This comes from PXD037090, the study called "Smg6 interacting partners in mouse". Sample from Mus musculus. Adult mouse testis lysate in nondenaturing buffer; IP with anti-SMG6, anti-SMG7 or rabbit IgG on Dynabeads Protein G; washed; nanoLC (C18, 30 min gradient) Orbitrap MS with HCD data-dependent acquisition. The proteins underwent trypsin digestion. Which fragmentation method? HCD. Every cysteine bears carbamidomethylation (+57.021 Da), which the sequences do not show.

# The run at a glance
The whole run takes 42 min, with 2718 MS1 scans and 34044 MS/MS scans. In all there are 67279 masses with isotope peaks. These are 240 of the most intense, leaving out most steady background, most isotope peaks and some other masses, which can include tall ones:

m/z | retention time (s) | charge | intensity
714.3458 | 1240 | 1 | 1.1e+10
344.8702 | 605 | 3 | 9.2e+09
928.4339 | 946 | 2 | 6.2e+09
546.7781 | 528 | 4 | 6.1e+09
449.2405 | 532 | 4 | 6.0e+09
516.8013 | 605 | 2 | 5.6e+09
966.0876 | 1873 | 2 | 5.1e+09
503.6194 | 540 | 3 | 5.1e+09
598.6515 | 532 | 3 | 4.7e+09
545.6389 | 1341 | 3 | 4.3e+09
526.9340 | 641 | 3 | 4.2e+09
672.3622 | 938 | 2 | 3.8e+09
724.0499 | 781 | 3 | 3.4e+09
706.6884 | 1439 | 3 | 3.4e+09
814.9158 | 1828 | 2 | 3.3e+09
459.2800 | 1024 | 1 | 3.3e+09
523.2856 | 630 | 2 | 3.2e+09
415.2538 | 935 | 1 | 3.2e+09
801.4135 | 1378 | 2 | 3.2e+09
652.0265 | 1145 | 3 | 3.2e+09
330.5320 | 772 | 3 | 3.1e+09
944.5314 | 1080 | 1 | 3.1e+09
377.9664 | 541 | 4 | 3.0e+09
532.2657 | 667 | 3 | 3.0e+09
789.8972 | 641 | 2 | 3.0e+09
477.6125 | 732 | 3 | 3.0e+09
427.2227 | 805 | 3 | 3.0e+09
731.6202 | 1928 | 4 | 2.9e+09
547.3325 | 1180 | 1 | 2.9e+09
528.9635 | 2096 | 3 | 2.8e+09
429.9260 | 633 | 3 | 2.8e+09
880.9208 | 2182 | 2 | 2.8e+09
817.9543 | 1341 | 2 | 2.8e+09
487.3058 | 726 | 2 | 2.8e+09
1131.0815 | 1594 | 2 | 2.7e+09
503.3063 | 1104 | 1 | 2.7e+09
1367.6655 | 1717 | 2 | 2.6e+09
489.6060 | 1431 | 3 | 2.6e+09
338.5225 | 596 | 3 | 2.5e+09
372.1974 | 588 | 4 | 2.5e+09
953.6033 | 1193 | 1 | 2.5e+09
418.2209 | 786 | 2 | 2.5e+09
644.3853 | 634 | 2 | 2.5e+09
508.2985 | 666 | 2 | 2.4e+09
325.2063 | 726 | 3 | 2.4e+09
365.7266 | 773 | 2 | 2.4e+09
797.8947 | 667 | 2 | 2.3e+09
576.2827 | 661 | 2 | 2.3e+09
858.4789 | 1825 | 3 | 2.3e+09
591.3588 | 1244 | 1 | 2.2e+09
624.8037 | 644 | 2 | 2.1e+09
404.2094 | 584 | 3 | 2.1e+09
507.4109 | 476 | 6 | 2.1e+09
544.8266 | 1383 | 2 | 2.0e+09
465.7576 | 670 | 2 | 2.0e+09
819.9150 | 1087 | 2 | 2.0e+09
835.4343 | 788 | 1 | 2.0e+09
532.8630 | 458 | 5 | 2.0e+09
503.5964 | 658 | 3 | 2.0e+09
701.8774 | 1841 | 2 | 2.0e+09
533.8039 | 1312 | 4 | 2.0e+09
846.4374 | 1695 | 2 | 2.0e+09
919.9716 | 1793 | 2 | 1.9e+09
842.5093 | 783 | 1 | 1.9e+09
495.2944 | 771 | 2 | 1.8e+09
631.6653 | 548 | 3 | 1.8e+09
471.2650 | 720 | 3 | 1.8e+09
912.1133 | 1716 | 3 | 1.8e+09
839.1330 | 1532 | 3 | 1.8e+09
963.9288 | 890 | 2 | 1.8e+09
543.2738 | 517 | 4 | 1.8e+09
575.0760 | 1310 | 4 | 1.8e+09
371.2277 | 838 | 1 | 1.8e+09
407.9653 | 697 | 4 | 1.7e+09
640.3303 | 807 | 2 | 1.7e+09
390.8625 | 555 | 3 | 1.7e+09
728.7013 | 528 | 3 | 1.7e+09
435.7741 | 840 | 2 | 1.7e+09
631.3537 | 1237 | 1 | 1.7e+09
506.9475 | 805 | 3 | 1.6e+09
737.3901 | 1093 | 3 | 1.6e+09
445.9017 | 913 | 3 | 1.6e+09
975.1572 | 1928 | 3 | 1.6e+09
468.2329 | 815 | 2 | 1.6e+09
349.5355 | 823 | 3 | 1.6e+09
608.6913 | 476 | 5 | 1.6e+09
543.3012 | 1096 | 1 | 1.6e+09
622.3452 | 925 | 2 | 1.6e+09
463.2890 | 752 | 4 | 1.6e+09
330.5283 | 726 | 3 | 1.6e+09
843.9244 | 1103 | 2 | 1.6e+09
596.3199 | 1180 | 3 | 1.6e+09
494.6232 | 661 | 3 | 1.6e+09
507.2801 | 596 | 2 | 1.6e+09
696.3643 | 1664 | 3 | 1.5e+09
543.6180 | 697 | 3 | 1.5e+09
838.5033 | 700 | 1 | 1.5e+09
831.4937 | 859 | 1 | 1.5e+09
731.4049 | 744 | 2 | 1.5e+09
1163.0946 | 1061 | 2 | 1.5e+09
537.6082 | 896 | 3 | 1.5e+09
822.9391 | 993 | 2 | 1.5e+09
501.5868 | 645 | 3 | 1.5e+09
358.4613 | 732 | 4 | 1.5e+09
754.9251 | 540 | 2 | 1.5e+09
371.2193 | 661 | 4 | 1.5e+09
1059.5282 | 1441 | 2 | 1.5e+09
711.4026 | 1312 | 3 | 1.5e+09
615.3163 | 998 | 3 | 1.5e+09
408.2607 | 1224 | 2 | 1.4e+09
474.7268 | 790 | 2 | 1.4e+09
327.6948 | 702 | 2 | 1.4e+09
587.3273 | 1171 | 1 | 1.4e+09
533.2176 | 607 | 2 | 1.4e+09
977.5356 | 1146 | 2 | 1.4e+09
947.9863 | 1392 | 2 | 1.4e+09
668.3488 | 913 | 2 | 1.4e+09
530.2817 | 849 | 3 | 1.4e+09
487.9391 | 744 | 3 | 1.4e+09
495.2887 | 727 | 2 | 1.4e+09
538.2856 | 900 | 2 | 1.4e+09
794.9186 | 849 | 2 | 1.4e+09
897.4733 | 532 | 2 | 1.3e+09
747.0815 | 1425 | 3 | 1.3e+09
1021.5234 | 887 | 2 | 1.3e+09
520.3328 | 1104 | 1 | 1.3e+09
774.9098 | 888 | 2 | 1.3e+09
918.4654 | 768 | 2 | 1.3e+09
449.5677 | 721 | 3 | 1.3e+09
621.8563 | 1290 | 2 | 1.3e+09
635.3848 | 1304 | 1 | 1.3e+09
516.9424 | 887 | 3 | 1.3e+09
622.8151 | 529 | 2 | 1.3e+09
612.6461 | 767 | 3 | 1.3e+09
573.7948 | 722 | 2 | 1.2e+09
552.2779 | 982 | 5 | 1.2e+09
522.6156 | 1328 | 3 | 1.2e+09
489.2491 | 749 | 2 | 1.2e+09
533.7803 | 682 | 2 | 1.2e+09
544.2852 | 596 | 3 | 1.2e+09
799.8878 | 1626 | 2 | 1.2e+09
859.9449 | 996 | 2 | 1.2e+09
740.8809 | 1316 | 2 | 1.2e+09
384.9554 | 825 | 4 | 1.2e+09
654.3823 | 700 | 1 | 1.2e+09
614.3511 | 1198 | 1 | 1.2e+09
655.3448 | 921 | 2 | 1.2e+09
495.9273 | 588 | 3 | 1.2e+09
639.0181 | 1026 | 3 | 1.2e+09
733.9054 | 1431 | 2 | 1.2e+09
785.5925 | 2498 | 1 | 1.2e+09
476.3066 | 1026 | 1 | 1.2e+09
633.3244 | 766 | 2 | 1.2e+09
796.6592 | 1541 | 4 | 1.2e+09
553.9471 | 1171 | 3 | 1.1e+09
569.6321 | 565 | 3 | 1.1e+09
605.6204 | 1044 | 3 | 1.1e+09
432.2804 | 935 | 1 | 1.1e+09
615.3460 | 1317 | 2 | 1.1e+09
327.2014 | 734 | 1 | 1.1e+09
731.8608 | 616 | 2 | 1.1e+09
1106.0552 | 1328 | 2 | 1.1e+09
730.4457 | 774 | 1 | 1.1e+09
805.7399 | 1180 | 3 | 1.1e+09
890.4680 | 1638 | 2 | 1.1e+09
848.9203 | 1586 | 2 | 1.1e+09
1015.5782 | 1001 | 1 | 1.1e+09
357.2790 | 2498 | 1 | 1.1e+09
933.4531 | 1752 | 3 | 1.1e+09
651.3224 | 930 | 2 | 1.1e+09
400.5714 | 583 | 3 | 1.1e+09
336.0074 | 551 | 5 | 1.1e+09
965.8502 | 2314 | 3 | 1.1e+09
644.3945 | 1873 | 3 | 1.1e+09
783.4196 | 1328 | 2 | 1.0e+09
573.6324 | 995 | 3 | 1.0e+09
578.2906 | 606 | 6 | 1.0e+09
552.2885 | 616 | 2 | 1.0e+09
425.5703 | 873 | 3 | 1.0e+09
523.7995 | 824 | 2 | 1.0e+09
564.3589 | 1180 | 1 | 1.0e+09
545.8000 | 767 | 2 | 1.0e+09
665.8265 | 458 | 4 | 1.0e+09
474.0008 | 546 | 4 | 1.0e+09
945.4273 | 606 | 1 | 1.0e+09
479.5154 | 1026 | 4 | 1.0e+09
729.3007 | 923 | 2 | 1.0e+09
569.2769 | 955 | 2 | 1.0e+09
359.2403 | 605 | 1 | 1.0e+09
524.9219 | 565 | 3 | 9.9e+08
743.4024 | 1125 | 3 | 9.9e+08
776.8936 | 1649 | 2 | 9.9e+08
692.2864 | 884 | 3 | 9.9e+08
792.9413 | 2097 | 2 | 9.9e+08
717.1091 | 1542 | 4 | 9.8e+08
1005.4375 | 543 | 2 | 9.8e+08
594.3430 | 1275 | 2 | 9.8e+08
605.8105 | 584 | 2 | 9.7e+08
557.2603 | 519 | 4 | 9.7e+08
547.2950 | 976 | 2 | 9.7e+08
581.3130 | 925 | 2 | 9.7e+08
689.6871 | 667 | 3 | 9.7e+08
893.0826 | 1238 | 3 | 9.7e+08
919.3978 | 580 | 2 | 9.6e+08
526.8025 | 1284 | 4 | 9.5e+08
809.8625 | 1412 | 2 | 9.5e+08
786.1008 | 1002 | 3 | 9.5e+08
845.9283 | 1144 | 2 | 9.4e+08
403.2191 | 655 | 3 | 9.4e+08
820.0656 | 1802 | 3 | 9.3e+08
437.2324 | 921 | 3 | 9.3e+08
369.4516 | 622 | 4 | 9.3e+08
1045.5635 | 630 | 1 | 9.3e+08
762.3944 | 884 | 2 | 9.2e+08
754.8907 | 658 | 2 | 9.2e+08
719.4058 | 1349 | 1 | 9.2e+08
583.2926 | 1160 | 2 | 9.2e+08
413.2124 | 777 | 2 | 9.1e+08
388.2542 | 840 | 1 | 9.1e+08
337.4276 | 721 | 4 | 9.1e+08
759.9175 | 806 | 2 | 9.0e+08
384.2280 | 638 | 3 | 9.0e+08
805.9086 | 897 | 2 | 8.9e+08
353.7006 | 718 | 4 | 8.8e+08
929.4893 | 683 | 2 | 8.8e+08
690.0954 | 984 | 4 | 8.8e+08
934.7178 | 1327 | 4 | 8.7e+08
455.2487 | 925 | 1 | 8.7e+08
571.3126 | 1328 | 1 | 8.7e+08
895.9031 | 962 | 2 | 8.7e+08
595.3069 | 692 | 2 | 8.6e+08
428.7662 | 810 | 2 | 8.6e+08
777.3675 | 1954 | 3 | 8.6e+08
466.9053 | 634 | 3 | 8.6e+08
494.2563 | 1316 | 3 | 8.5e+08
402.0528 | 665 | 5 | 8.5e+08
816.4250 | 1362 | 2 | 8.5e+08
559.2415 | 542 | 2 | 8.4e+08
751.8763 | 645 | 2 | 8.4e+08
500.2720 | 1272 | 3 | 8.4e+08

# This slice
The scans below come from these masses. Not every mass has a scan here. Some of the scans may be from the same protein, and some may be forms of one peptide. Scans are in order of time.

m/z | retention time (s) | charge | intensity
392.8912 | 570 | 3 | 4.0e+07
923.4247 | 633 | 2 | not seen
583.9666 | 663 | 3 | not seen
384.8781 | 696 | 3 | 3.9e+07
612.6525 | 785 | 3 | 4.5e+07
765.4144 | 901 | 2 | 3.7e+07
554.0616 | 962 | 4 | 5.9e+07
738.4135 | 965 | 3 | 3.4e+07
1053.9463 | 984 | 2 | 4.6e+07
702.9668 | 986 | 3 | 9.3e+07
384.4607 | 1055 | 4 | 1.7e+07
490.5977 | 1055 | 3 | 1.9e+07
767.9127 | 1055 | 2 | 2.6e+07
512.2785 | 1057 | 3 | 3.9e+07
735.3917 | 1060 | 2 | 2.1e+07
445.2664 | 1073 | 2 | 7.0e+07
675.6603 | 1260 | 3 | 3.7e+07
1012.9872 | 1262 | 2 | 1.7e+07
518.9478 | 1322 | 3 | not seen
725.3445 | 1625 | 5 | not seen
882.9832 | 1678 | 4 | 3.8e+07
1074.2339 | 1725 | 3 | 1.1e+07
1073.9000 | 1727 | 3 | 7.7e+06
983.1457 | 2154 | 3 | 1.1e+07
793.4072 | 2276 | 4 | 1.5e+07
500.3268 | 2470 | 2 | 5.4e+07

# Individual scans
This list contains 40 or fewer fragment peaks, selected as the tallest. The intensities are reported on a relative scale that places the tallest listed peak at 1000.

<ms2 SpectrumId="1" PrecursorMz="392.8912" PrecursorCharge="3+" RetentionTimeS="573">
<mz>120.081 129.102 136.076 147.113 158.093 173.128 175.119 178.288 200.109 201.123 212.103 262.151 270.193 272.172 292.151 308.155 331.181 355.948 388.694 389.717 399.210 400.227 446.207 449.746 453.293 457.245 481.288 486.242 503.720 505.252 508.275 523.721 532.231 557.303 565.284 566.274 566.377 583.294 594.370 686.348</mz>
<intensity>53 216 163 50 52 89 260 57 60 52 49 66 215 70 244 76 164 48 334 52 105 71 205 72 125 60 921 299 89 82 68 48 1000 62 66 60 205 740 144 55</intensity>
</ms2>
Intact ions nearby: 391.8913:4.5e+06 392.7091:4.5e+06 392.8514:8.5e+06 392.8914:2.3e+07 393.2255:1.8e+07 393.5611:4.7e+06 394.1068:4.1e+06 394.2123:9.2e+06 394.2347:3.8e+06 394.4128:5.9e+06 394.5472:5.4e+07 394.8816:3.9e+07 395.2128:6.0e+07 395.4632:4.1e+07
Top hit: RLPNLPSHSR
Confidence: 0.99
Alternative assignments: n/a
From: Zinc finger protein 638 (Znf638, Q61464)
Peak labels:
m/z 175.119: y1
m/z 262.151: y2
m/z 399.210: y3
m/z 200.109: y3++
m/z 486.242: y4
m/z 583.294: y5
m/z 292.151: y5++
m/z 270.193: b2
m/z 481.288: b4
m/z 594.370: b5
m/z 158.093: y1-NH3
m/z 565.284: y5-H2O
m/z 566.274: y5-NH3
m/z 449.746: b8-NH3++
m/z 453.293: a4
m/z 566.377: a5
m/z 212.103: PN internal

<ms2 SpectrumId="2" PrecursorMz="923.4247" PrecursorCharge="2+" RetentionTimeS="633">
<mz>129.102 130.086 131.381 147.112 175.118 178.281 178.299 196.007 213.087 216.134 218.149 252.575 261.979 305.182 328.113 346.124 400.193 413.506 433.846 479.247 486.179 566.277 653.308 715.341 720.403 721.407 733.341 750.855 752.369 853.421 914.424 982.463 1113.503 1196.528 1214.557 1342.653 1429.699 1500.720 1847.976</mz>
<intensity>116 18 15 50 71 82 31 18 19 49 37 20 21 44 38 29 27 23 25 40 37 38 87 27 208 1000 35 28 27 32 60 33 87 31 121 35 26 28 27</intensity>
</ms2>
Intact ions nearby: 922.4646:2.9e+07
Top hit: ETDASKTMETVSSSSSAK
Confidence: 0.99
Alternative assignments: n/a
From: Zinc finger protein 638 (Znf638, Q61464)
Peak labels:
m/z 147.112: y1
m/z 218.149: y2
m/z 305.182: y3
m/z 479.247: y5
m/z 566.277: y6
m/z 653.308: y7
m/z 752.369: y8
m/z 853.421: y9
m/z 982.463: y10
m/z 1113.503: y11
m/z 1214.557: y12
m/z 1342.653: y13
m/z 1429.699: y14
m/z 715.341: y14++
m/z 1500.720: y15
m/z 750.855: y15++
m/z 346.124: b3
m/z 733.341: b7
m/z 129.102: y1-H2O
m/z 130.086: y1-NH3
m/z 1196.528: y12-H2O
m/z 213.087: b2-H2O
m/z 328.113: b3-H2O
m/z 486.179: b5-H2O
m/z 914.424: precursor-H2O++

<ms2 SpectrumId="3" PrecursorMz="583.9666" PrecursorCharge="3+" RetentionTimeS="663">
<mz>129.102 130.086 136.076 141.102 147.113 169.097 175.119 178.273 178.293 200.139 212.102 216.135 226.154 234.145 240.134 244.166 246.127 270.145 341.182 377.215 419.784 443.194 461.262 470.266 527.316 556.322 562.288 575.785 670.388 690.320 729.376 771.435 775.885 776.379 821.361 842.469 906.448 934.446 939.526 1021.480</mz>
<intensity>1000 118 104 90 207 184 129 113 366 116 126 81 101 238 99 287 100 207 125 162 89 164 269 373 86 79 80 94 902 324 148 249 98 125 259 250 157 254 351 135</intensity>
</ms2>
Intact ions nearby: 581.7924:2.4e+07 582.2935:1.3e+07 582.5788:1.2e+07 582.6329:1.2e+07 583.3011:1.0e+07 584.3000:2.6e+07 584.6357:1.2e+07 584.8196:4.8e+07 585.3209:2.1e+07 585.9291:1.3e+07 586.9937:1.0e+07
Top hit: AKECYQKIEEINPK
Confidence: 0.90
Alternative assignments: n/a
From: Tetratricopeptide repeat protein 12 (Ttc12, Q8BW49)
Peak labels:
m/z 147.113: y1
m/z 244.166: y2
m/z 729.376: y6
m/z 842.469: y7
m/z 775.885: y12++
m/z 200.139: b2
m/z 575.785: b9++
m/z 129.102: y1-H2O
m/z 130.086: y1-NH3
m/z 226.154: y2-H2O
m/z 341.182: y3-NH3
m/z 136.076: imm Y
m/z 776.379: y12++ isotope

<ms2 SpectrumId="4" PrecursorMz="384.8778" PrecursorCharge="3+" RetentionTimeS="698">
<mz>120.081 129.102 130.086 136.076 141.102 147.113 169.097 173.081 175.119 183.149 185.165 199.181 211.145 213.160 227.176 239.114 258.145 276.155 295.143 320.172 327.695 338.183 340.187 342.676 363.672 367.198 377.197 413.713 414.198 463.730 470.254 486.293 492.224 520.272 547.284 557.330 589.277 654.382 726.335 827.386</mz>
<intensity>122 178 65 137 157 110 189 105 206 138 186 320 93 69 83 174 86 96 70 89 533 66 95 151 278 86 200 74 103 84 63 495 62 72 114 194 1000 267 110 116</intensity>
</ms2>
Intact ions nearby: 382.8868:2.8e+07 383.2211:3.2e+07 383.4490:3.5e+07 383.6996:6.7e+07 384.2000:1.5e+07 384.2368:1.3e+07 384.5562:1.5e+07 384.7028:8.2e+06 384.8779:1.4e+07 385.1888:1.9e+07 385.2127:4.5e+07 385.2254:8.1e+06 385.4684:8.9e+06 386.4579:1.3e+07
Top hit: LLVTHPDMAR
Confidence: 0.99
Alternative assignments: n/a
From: Tetratricopeptide repeat protein 12 (Ttc12, Q8BW49)
Peak labels:
m/z 175.119: y1
m/z 377.197: y3
m/z 492.224: y4
m/z 589.277: y5
m/z 295.143: y5++
m/z 726.335: y6
m/z 363.672: y6++
m/z 827.386: y7
m/z 414.198: y7++
m/z 463.730: y8++
m/z 520.272: y9++
m/z 227.176: b2
m/z 199.181: a2
m/z 320.172: VTH-H2O internal
m/z 338.183: VTH internal

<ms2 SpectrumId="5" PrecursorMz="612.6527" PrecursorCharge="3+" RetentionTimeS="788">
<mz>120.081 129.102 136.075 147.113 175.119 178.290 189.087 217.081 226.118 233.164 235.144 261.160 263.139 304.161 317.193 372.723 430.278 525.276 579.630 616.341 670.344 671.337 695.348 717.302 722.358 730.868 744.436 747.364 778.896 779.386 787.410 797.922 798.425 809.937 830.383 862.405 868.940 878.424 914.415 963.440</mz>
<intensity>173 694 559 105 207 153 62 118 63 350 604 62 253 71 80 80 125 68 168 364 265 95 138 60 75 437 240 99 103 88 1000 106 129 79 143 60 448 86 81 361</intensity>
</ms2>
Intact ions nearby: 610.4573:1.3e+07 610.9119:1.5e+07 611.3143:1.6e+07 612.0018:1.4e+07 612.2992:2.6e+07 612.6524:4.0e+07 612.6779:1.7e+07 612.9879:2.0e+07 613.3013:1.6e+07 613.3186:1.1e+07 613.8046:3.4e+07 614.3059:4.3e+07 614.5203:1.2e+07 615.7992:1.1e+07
Top hit: VYLACRDVDKGELAAR
Confidence: 0.99
Alternative assignments: n/a
From: Retinol dehydrogenase 11 (Rdh11, Q9QYF1)
Peak labels:
m/z 175.119: y1
m/z 317.193: y3
m/z 430.278: y4
m/z 616.341: y6
m/z 744.436: y7
m/z 372.723: y7++
m/z 695.348: y12++
m/z 730.868: y13++
m/z 787.410: y14++
m/z 525.276: y14+++
m/z 868.940: y15++
m/z 579.630: y15+++
m/z 263.139: b2
m/z 878.424: b7
m/z 722.358: y13-NH3++
m/z 778.896: y14-NH3++
m/z 235.144: a2
m/z 136.075: imm Y

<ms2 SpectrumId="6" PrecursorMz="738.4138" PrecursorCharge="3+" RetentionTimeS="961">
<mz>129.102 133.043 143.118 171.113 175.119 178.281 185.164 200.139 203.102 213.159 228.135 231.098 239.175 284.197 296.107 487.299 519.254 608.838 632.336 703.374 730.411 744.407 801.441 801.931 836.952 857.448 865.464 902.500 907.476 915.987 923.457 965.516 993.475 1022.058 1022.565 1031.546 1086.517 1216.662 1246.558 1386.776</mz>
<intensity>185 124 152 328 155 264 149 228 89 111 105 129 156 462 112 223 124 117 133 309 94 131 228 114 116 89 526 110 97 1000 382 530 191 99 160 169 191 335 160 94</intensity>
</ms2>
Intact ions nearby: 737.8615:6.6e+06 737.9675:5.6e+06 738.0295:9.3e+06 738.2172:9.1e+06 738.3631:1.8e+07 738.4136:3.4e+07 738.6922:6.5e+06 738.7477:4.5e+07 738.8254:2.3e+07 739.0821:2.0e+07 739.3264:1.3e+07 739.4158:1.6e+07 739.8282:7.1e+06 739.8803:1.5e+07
Top hit: VAIVTGANTGIGKETAKDLAQR
Confidence: 0.99
Alternative assignments: n/a
From: Retinol dehydrogenase 11 (Rdh11, Q9QYF1)
Peak labels:
m/z 175.119: y1
m/z 487.299: y4
m/z 730.411: y6
m/z 902.500: y8
m/z 1031.546: y9
m/z 1216.662: y11
m/z 608.838: y11++
m/z 1386.776: y13
m/z 744.407: y14++
m/z 801.441: y15++
m/z 836.952: y16++
m/z 865.464: y17++
m/z 915.987: y18++
m/z 965.516: y19++
m/z 1022.058: y20++
m/z 171.113: b2
m/z 284.197: b3
m/z 907.476: y18-NH3++
m/z 143.118: a2
m/z 185.164: IV-CO internal
m/z 200.139: AK internal
m/z 203.102: ET-CO internal
m/z 213.159: IV internal
m/z 228.135: GIG internal
m/z 231.098: ET internal
m/z 1022.565: y20++ isotope

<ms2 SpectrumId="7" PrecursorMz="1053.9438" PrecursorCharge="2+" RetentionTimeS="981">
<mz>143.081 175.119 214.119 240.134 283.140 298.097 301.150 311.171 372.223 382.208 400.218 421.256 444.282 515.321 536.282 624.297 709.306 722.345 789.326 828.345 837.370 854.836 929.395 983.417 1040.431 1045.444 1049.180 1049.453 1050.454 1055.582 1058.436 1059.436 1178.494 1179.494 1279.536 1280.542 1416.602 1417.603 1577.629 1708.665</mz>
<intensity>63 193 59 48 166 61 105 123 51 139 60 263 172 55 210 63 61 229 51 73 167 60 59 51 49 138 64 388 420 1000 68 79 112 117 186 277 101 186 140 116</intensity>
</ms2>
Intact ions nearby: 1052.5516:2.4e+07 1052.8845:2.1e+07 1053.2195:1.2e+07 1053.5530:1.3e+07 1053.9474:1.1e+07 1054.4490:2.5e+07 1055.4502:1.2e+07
Top hit: AAASVMCHTEPDDADDFVR
Confidence: 0.99
Alternative assignments: n/a
From: Testis-expressed protein 30 (Tex30, Q3TUU5)
Peak labels:
m/z 175.119: y1
m/z 421.256: y3
m/z 536.282: y4
m/z 722.345: y6
m/z 837.370: y7
m/z 1049.453: y9
m/z 1178.494: y10
m/z 1279.536: y11
m/z 1416.602: y12
m/z 143.081: b2
m/z 214.119: b3
m/z 301.150: b4
m/z 400.218: b5
m/z 828.345: b8
m/z 929.395: b9
m/z 1058.436: b10
m/z 283.140: b4-H2O
m/z 382.208: b5-H2O
m/z 1040.431: b10-H2O
m/z 372.223: a5
m/z 298.097: CH internal
m/z 1050.454: y9 isotope
m/z 1059.436: b10 isotope
m/z 1179.494: y10 isotope
m/z 1280.542: y11 isotope

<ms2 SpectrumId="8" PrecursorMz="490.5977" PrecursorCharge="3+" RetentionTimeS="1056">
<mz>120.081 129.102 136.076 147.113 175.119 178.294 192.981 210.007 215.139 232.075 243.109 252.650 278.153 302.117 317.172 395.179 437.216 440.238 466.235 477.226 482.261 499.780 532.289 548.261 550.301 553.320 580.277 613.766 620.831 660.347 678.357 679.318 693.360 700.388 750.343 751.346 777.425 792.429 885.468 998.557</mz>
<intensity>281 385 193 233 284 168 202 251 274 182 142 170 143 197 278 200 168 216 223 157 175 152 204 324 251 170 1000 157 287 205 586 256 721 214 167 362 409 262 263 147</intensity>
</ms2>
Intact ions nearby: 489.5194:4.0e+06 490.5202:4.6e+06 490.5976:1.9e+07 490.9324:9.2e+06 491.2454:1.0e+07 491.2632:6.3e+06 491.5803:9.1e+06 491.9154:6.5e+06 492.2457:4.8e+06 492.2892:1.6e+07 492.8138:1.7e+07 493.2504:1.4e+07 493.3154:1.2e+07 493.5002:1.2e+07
Top hit: ELHGIQVLNSTMK
Confidence: 0.99
Alternative assignments: n/a
From: Tetratricopeptide repeat protein 12 (Ttc12, Q8BW49)
Peak labels:
m/z 147.113: y1
m/z 278.153: y2
m/z 466.235: y4
m/z 580.277: y5
m/z 693.360: y6
m/z 792.429: y7
m/z 437.216: b4
m/z 550.301: b5
m/z 678.357: b6
m/z 777.425: b7
m/z 129.102: y1-H2O
m/z 532.289: b5-H2O
m/z 660.347: b6-H2O
m/z 215.139: a2

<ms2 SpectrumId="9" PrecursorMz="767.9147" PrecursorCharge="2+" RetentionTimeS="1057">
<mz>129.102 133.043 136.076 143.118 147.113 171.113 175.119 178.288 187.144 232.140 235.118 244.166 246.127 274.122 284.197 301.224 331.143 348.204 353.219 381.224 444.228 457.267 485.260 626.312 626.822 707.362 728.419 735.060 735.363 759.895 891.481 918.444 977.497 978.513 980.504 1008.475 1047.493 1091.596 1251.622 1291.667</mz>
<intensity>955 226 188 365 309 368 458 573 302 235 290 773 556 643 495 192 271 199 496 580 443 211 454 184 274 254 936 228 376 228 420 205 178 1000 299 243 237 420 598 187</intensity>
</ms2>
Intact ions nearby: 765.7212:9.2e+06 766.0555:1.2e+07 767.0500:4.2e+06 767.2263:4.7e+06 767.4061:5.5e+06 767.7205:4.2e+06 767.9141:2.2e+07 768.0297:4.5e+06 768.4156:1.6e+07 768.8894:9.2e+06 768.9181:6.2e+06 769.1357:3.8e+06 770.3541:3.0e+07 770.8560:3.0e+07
Top hit: GLICISYPLHHPK
Confidence: 0.99
Alternative assignments: n/a
From: Testis-expressed protein 30 (Tex30, Q3TUU5)
Peak labels:
m/z 147.113: y1
m/z 244.166: y2
m/z 381.224: y3
m/z 728.419: y6
m/z 891.481: y7
m/z 978.513: y8
m/z 1091.596: y9
m/z 1251.622: y10
m/z 626.312: y10++
m/z 171.113: b2
m/z 284.197: b3
m/z 444.228: b4
m/z 1291.667: b11
m/z 129.102: y1-H2O
m/z 143.118: a2
m/z 235.118: HP internal
m/z 246.127: IC-CO internal
m/z 274.122: IC internal
m/z 348.204: PLH internal
m/z 485.260: PLHH internal
m/z 133.043: imm C(cam)
m/z 136.076: imm Y

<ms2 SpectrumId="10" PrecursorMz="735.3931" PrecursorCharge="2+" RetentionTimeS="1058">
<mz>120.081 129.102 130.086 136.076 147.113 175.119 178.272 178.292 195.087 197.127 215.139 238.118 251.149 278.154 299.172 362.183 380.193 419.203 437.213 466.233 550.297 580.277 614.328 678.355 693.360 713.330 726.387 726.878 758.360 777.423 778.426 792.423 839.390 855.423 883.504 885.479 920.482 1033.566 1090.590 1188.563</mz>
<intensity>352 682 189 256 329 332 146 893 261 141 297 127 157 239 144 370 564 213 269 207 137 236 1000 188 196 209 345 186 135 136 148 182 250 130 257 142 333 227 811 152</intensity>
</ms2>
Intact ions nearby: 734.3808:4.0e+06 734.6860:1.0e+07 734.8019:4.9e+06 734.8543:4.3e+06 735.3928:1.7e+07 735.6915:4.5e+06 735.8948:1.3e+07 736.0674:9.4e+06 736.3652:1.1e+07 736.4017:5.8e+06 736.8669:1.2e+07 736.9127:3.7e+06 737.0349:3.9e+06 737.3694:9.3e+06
Same neutral mass as scan 8, at another charge and at about the same time. Shared peaks include scan 8's b6, b7, y1, y2, y4, y5, y6 and y7.
Top hit: ELHGIQVLNSTMK
Confidence: 0.99
Alternative assignments: n/a
From: Tetratricopeptide repeat protein 12 (Ttc12, Q8BW49)
Peak labels:
m/z 147.113: y1
m/z 278.154: y2
m/z 466.233: y4
m/z 580.277: y5
m/z 693.360: y6
m/z 792.423: y7
m/z 920.482: y8
m/z 1033.566: y9
m/z 1090.590: y10
m/z 614.328: y11++
m/z 380.193: b3
m/z 437.213: b4
m/z 550.297: b5
m/z 678.355: b6
m/z 777.423: b7
m/z 129.102: y1-H2O
m/z 130.086: y1-NH3
m/z 362.183: b3-H2O
m/z 419.203: b4-H2O
m/z 215.139: a2
m/z 726.387: precursor-H2O++
m/z 726.878: precursor-NH3++
m/z 195.087: HG internal
m/z 251.149: LH internal
m/z 299.172: GIQ internal

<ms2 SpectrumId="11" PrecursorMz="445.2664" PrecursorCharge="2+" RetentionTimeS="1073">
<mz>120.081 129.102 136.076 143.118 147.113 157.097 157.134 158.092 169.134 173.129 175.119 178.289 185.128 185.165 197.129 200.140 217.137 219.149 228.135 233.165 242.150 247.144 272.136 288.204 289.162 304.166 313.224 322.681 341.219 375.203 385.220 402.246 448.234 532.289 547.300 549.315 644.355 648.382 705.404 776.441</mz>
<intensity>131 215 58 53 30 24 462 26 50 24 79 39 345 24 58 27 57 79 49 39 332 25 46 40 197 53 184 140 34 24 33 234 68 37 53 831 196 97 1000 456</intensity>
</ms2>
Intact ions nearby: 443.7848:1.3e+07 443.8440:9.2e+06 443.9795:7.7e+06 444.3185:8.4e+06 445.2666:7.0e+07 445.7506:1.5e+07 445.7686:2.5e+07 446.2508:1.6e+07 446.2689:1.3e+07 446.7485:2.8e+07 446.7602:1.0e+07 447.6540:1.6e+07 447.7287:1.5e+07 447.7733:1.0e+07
Top hit: LAGVFLGGR
Confidence: 0.99
Alternative assignments: n/a
From: Testis-expressed protein 30 (Tex30, Q3TUU5)
Peak labels:
m/z 175.119: y1
m/z 289.162: y3
m/z 402.246: y4
m/z 549.315: y5
m/z 648.382: y6
m/z 705.404: y7
m/z 776.441: y8
m/z 185.128: b2
m/z 242.150: b3
m/z 341.219: b4
m/z 158.092: y1-NH3
m/z 272.136: y3-NH3
m/z 385.220: y4-NH3
m/z 532.289: y5-NH3
m/z 157.134: a2
m/z 313.224: a4
m/z 129.102: GV-CO internal
m/z 157.097: GV internal
m/z 219.149: VF-CO internal
m/z 228.135: AGV internal
m/z 247.144: VF internal
m/z 304.166: GVF internal
m/z 375.203: AGVF internal
m/z 120.081: imm F

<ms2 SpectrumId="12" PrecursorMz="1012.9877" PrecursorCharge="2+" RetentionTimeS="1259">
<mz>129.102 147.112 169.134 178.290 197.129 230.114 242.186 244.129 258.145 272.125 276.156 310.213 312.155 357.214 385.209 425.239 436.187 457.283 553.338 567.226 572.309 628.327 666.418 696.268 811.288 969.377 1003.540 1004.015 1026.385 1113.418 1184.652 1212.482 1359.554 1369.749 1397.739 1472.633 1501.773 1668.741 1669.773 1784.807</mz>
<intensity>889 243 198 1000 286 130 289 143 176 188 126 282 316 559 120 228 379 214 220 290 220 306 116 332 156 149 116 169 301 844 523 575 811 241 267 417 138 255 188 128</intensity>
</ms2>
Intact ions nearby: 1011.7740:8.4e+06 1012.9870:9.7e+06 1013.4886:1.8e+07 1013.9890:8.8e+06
Top hit: IKDPVLFVSGSADEMCEK
Confidence: 0.99
Alternative assignments: n/a
From: Testis-expressed protein 30 (Tex30, Q3TUU5)
Peak labels:
m/z 147.112: y1
m/z 276.156: y2
m/z 436.187: y3
m/z 567.226: y4
m/z 696.268: y5
m/z 811.288: y6
m/z 969.377: y8
m/z 1026.385: y9
m/z 1113.418: y10
m/z 1212.482: y11
m/z 1359.554: y12
m/z 1472.633: y13
m/z 1668.741: y15
m/z 242.186: b2
m/z 357.214: b3
m/z 553.338: b5
m/z 666.418: b6
m/z 129.102: y1-H2O
m/z 258.145: y2-H2O
m/z 169.134: PV-CO internal
m/z 197.129: PV internal
m/z 244.129: KD internal
m/z 310.213: PVL internal
m/z 312.155: DPV internal
m/z 425.239: DPVL internal
m/z 457.283: PVLF internal

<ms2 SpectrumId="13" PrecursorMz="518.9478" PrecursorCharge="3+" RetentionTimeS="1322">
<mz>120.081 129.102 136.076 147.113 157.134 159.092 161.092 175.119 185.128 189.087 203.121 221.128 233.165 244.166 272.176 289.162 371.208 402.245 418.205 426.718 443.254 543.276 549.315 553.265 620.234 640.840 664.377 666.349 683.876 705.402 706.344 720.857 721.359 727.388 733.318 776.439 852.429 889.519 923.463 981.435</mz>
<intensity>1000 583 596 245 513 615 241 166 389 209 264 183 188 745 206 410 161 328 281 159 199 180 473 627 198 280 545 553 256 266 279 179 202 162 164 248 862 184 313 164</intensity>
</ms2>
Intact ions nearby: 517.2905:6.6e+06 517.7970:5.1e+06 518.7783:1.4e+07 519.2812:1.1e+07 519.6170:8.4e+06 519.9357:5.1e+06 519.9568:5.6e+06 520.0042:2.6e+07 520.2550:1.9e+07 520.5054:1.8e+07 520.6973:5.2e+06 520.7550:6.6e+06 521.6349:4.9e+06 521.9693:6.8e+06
Compared with scan 11, this peptide measures about 665.30 Da heavier. The peaks in common include that scan's y1, y3, y4, y5, y7 and y8.
Top hit: TSGEYKLAGVFLGGR
Confidence: 0.99
Alternative assignments: n/a
From: Testis-expressed protein 30 (Tex30, Q3TUU5)
Peak labels:
m/z 175.119: y1
m/z 289.162: y3
m/z 402.245: y4
m/z 549.315: y5
m/z 705.402: y7
m/z 776.439: y8
m/z 889.519: y9
m/z 683.876: y13++
m/z 727.388: y14++
m/z 189.087: b2
m/z 161.092: a2
m/z 120.081: imm F
m/z 136.076: imm Y

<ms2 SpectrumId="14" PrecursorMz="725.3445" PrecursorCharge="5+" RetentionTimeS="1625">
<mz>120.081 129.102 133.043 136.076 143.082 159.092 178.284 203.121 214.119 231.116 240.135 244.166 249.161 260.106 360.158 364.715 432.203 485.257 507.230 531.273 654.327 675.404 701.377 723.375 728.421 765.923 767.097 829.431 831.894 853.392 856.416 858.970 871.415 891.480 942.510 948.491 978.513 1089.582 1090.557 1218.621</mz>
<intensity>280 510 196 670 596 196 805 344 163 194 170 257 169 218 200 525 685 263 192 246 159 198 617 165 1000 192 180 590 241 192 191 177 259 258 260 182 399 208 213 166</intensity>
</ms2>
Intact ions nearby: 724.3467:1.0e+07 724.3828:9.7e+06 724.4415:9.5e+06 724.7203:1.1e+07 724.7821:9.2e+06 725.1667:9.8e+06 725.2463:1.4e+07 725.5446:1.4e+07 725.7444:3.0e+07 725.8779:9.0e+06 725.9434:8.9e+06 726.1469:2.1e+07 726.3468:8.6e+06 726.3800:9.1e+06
Relative to scan 9, this peptide measures about 2087.87 Da heavier. Recurring here: scan 9's y2, y6, y7 and y8.
Top hit: AAASVMCHTEPDDADDFVRGLICISYPLHHPK
Confidence: 0.60
Alternative assignments: anything else - 0.40
From: Testis-expressed protein 30 (Tex30, Q3TUU5), if the peptide is right
Peak labels:
m/z 244.166: y2
m/z 728.421: y6
m/z 364.715: y6++
m/z 891.480: y7
m/z 978.513: y8
m/z 143.082: b2
m/z 214.119: b3
m/z 129.102: y1-H2O
m/z 120.081: imm F
m/z 133.043: imm C(cam)
m/z 136.076: imm Y

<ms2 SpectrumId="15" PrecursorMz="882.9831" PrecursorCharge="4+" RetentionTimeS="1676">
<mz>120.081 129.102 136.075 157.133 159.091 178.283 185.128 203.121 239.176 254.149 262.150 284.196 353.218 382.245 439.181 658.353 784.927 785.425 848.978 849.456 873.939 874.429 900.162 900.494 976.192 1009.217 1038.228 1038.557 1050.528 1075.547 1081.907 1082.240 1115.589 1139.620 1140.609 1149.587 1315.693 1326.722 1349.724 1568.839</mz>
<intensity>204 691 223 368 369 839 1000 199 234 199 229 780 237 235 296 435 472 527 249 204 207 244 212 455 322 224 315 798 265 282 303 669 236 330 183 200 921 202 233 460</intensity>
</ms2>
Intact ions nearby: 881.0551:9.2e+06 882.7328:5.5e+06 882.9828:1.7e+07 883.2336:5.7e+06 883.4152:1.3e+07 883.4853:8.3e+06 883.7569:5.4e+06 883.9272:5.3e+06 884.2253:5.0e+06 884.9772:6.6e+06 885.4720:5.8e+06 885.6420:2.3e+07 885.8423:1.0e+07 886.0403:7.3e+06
Top hit: unknown

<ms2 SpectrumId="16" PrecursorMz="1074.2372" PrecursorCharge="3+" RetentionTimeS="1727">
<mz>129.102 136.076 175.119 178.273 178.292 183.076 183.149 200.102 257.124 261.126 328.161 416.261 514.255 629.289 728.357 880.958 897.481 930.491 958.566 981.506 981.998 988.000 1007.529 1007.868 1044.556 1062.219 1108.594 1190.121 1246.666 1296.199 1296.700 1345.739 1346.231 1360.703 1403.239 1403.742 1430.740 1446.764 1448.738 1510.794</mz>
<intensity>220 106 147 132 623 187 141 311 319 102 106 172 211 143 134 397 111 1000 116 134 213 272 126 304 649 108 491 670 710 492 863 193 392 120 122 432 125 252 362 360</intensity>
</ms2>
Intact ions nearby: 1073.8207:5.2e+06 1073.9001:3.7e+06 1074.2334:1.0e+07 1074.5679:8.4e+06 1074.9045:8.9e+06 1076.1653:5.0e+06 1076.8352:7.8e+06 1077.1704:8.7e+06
Top hit: AQGASDVVLYKIDVPANRYDLLCLEGLAR as its M+1 isotope
Confidence: 0.99
Alternative assignments: n/a
From: Phenylalanine--tRNA ligase beta subunit (Farsb, Q9WUA2)
Peak labels:
m/z 175.119: y1
m/z 416.261: y4
m/z 880.958: y15++
m/z 930.491: y16++
m/z 988.000: y17++
m/z 1044.556: y18++
m/z 1108.594: y19++
m/z 1190.121: y20++
m/z 1246.666: y21++
m/z 1296.199: y22++
m/z 1345.739: y23++
m/z 1403.239: y24++
m/z 1446.764: y25++
m/z 1510.794: y27++
m/z 1007.529: y27+++
m/z 200.102: b2
m/z 257.124: b3
m/z 328.161: b4
m/z 629.289: b7
m/z 728.357: b8
m/z 1360.703: b13
m/z 183.076: b2-NH3
m/z 136.076: imm Y
m/z 1007.868: y27+++ isotope
m/z 1296.700: y22++ isotope
m/z 1346.231: y23++ isotope
m/z 1403.742: y24++ isotope

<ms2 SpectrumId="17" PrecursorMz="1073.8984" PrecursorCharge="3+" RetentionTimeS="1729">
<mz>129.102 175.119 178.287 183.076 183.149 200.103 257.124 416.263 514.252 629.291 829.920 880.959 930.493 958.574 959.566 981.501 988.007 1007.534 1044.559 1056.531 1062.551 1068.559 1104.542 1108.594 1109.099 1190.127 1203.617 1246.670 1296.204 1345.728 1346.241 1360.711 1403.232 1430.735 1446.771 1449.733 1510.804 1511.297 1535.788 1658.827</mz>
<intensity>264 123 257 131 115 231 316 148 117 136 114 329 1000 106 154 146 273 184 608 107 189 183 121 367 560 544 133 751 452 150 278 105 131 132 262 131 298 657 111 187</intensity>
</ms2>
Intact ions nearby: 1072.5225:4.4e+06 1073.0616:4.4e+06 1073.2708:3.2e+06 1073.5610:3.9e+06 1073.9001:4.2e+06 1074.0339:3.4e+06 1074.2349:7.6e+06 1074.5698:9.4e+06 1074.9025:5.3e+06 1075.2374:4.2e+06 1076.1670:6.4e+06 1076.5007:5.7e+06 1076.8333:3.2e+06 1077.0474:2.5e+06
Top hit: AQGASDVVLYKIDVPANRYDLLCLEGLAR
Confidence: 0.99
Alternative assignments: n/a
From: Phenylalanine--tRNA ligase beta subunit (Farsb, Q9WUA2)
Peak labels:
m/z 175.119: y1
m/z 416.263: y4
m/z 880.959: y15++
m/z 930.493: y16++
m/z 988.007: y17++
m/z 1108.594: y19++
m/z 1190.127: y20++
m/z 1246.670: y21++
m/z 1296.204: y22++
m/z 1345.728: y23++
m/z 1446.771: y25++
m/z 1510.804: y27++
m/z 1007.534: y27+++
m/z 200.103: b2
m/z 257.124: b3
m/z 629.291: b7
m/z 1360.711: b13
m/z 183.076: b2-NH3
m/z 1109.099: y19++ isotope
m/z 1511.297: y27++ isotope

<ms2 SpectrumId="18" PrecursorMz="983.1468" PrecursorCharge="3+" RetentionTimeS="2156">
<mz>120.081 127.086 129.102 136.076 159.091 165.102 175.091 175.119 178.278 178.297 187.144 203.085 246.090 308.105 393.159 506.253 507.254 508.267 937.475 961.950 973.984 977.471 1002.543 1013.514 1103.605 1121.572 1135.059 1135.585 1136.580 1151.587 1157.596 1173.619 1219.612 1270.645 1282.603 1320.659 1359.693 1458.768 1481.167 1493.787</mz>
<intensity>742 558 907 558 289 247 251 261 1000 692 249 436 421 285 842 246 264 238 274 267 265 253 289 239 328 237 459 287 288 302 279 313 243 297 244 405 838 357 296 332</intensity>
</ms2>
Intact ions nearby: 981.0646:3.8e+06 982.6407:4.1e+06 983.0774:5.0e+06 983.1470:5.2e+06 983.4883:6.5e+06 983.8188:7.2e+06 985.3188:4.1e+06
Top hit: FCTTGIDGAMTIWDFKTLESSIQGLR
Confidence: 0.60
Alternative assignments: anything else - 0.40
From: Actin-related protein 2/3 complex subunit 1A (Arpc1a, Q9R0Q6), if the peptide is right
Peak labels:
m/z 175.119: y1
m/z 1002.543: y9
m/z 1103.605: y10
m/z 1493.787: y13
m/z 1219.612: y22++
m/z 1320.659: y24++
m/z 308.105: b2
m/z 977.471: precursor-NH3+++
m/z 120.081: imm F
m/z 159.091: imm W

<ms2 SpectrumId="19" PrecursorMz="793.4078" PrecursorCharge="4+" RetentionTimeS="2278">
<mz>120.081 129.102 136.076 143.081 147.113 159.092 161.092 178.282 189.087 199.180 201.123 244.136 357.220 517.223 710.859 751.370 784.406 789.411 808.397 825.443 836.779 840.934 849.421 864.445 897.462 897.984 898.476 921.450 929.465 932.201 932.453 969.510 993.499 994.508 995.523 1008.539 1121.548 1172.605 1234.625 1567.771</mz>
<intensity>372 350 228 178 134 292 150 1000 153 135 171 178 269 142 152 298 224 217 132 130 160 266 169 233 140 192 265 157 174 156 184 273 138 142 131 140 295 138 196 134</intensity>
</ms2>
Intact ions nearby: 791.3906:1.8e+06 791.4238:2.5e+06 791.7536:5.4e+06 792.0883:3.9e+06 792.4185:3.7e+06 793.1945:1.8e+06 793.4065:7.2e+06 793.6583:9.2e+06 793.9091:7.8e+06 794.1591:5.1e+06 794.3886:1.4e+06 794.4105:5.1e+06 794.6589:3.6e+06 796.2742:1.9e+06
Top hit: STNDVFKEINTQILFWIQEITEMDKK
Confidence: 0.90
Alternative assignments: n/a
From: Testis-expressed protein 30 (Tex30, Q3TUU5)
Peak labels:
m/z 147.113: y1
m/z 751.370: y6
m/z 864.445: y7
m/z 993.499: y8
m/z 1121.548: y9
m/z 1234.625: y10
m/z 710.859: y11++
m/z 1567.771: y12
m/z 784.406: y12++
m/z 840.934: y13++
m/z 897.462: y14++
m/z 189.087: b2
m/z 517.223: b5
m/z 129.102: y1-H2O
m/z 161.092: a2
m/z 120.081: imm F
m/z 159.092: imm W
m/z 994.508: y8 isotope

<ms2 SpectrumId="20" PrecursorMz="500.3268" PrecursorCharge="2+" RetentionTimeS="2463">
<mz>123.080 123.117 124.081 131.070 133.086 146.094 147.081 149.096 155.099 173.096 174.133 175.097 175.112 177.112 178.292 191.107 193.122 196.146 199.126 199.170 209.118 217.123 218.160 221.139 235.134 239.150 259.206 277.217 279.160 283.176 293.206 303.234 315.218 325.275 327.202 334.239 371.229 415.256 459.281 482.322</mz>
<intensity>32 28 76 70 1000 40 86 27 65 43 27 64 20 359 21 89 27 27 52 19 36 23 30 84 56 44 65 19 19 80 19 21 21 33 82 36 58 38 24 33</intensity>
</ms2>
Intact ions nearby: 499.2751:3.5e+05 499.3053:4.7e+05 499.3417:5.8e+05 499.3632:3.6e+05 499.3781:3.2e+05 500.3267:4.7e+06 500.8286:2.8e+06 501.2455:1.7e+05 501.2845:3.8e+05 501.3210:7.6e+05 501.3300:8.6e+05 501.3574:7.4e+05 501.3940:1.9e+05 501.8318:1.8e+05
Top hit: not identified

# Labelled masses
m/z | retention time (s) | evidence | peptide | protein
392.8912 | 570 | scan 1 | RLPNLPSHSR | Znf638
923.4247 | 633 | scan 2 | ETDASKTMETVSSSSSAK | Znf638
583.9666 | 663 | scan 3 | AKECYQKIEEINPK | Ttc12
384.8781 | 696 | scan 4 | LLVTHPDMAR | Ttc12
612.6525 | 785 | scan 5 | VYLACRDVDKGELAAR | Rdh11
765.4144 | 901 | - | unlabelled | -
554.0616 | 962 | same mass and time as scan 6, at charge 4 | VAIVTGANTGIGKETAKDLAQR | Rdh11
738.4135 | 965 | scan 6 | VAIVTGANTGIGKETAKDLAQR | Rdh11
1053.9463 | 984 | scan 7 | AAASVMCHTEPDDADDFVR | Tex30
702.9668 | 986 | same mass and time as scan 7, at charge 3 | AAASVMCHTEPDDADDFVR | Tex30
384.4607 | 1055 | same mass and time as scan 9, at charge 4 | GLICISYPLHHPK | Tex30
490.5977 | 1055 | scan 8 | ELHGIQVLNSTMK | Ttc12
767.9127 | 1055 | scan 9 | GLICISYPLHHPK | Tex30
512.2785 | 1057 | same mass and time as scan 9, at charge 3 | GLICISYPLHHPK | Tex30
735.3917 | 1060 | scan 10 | ELHGIQVLNSTMK | Ttc12
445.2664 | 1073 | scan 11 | LAGVFLGGR | Tex30
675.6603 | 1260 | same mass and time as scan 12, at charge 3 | IKDPVLFVSGSADEMCEK | Tex30
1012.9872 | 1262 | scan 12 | IKDPVLFVSGSADEMCEK | Tex30
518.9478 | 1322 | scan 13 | TSGEYKLAGVFLGGR | Tex30
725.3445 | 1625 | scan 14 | AAASVMCHTEPDDADDFVRGLICISYPLHHPK (uncertain) | Tex30, if the peptide is right
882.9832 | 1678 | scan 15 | unlabelled | -
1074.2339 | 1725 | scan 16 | AQGASDVVLYKIDVPANRYDLLCLEGLAR as its M+1 isotope | Farsb
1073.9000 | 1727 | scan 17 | AQGASDVVLYKIDVPANRYDLLCLEGLAR | Farsb
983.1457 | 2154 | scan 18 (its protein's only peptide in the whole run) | FCTTGIDGAMTIWDFKTLESSIQGLR (uncertain) | Arpc1a, if the peptide is right (rests on one peptide)
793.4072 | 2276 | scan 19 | STNDVFKEINTQILFWIQEITEMDKK | Tex30
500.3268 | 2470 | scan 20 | unlabelled | -

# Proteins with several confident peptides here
- Scans 1 and 2: 2 peptides of Zinc finger protein 638 (Znf638, Q61464). These scans cover residues 185-194 and 777-794 of its 1960 residues.
- Scans 3, 4, 8 and 10: 3 peptides of Tetratricopeptide repeat protein 12 (Ttc12, Q8BW49). These scans cover residues 192-205, 333-342 and 687-699 of its 704 residues.
- Scans 5 and 6: 2 peptides of Retinol dehydrogenase 11 (Rdh11, Q9QYF1). These scans cover residues 40-61 and 65-80 of its 316 residues.
- Scans 7, 9, 11, 12, 13 and 19: 6 peptides of Testis-expressed protein 30 (Tex30, Q3TUU5). These scans cover residues 87-101, 107-138, 151-168 and 200-225 of its 225 residues. Scan 14 may belong here too.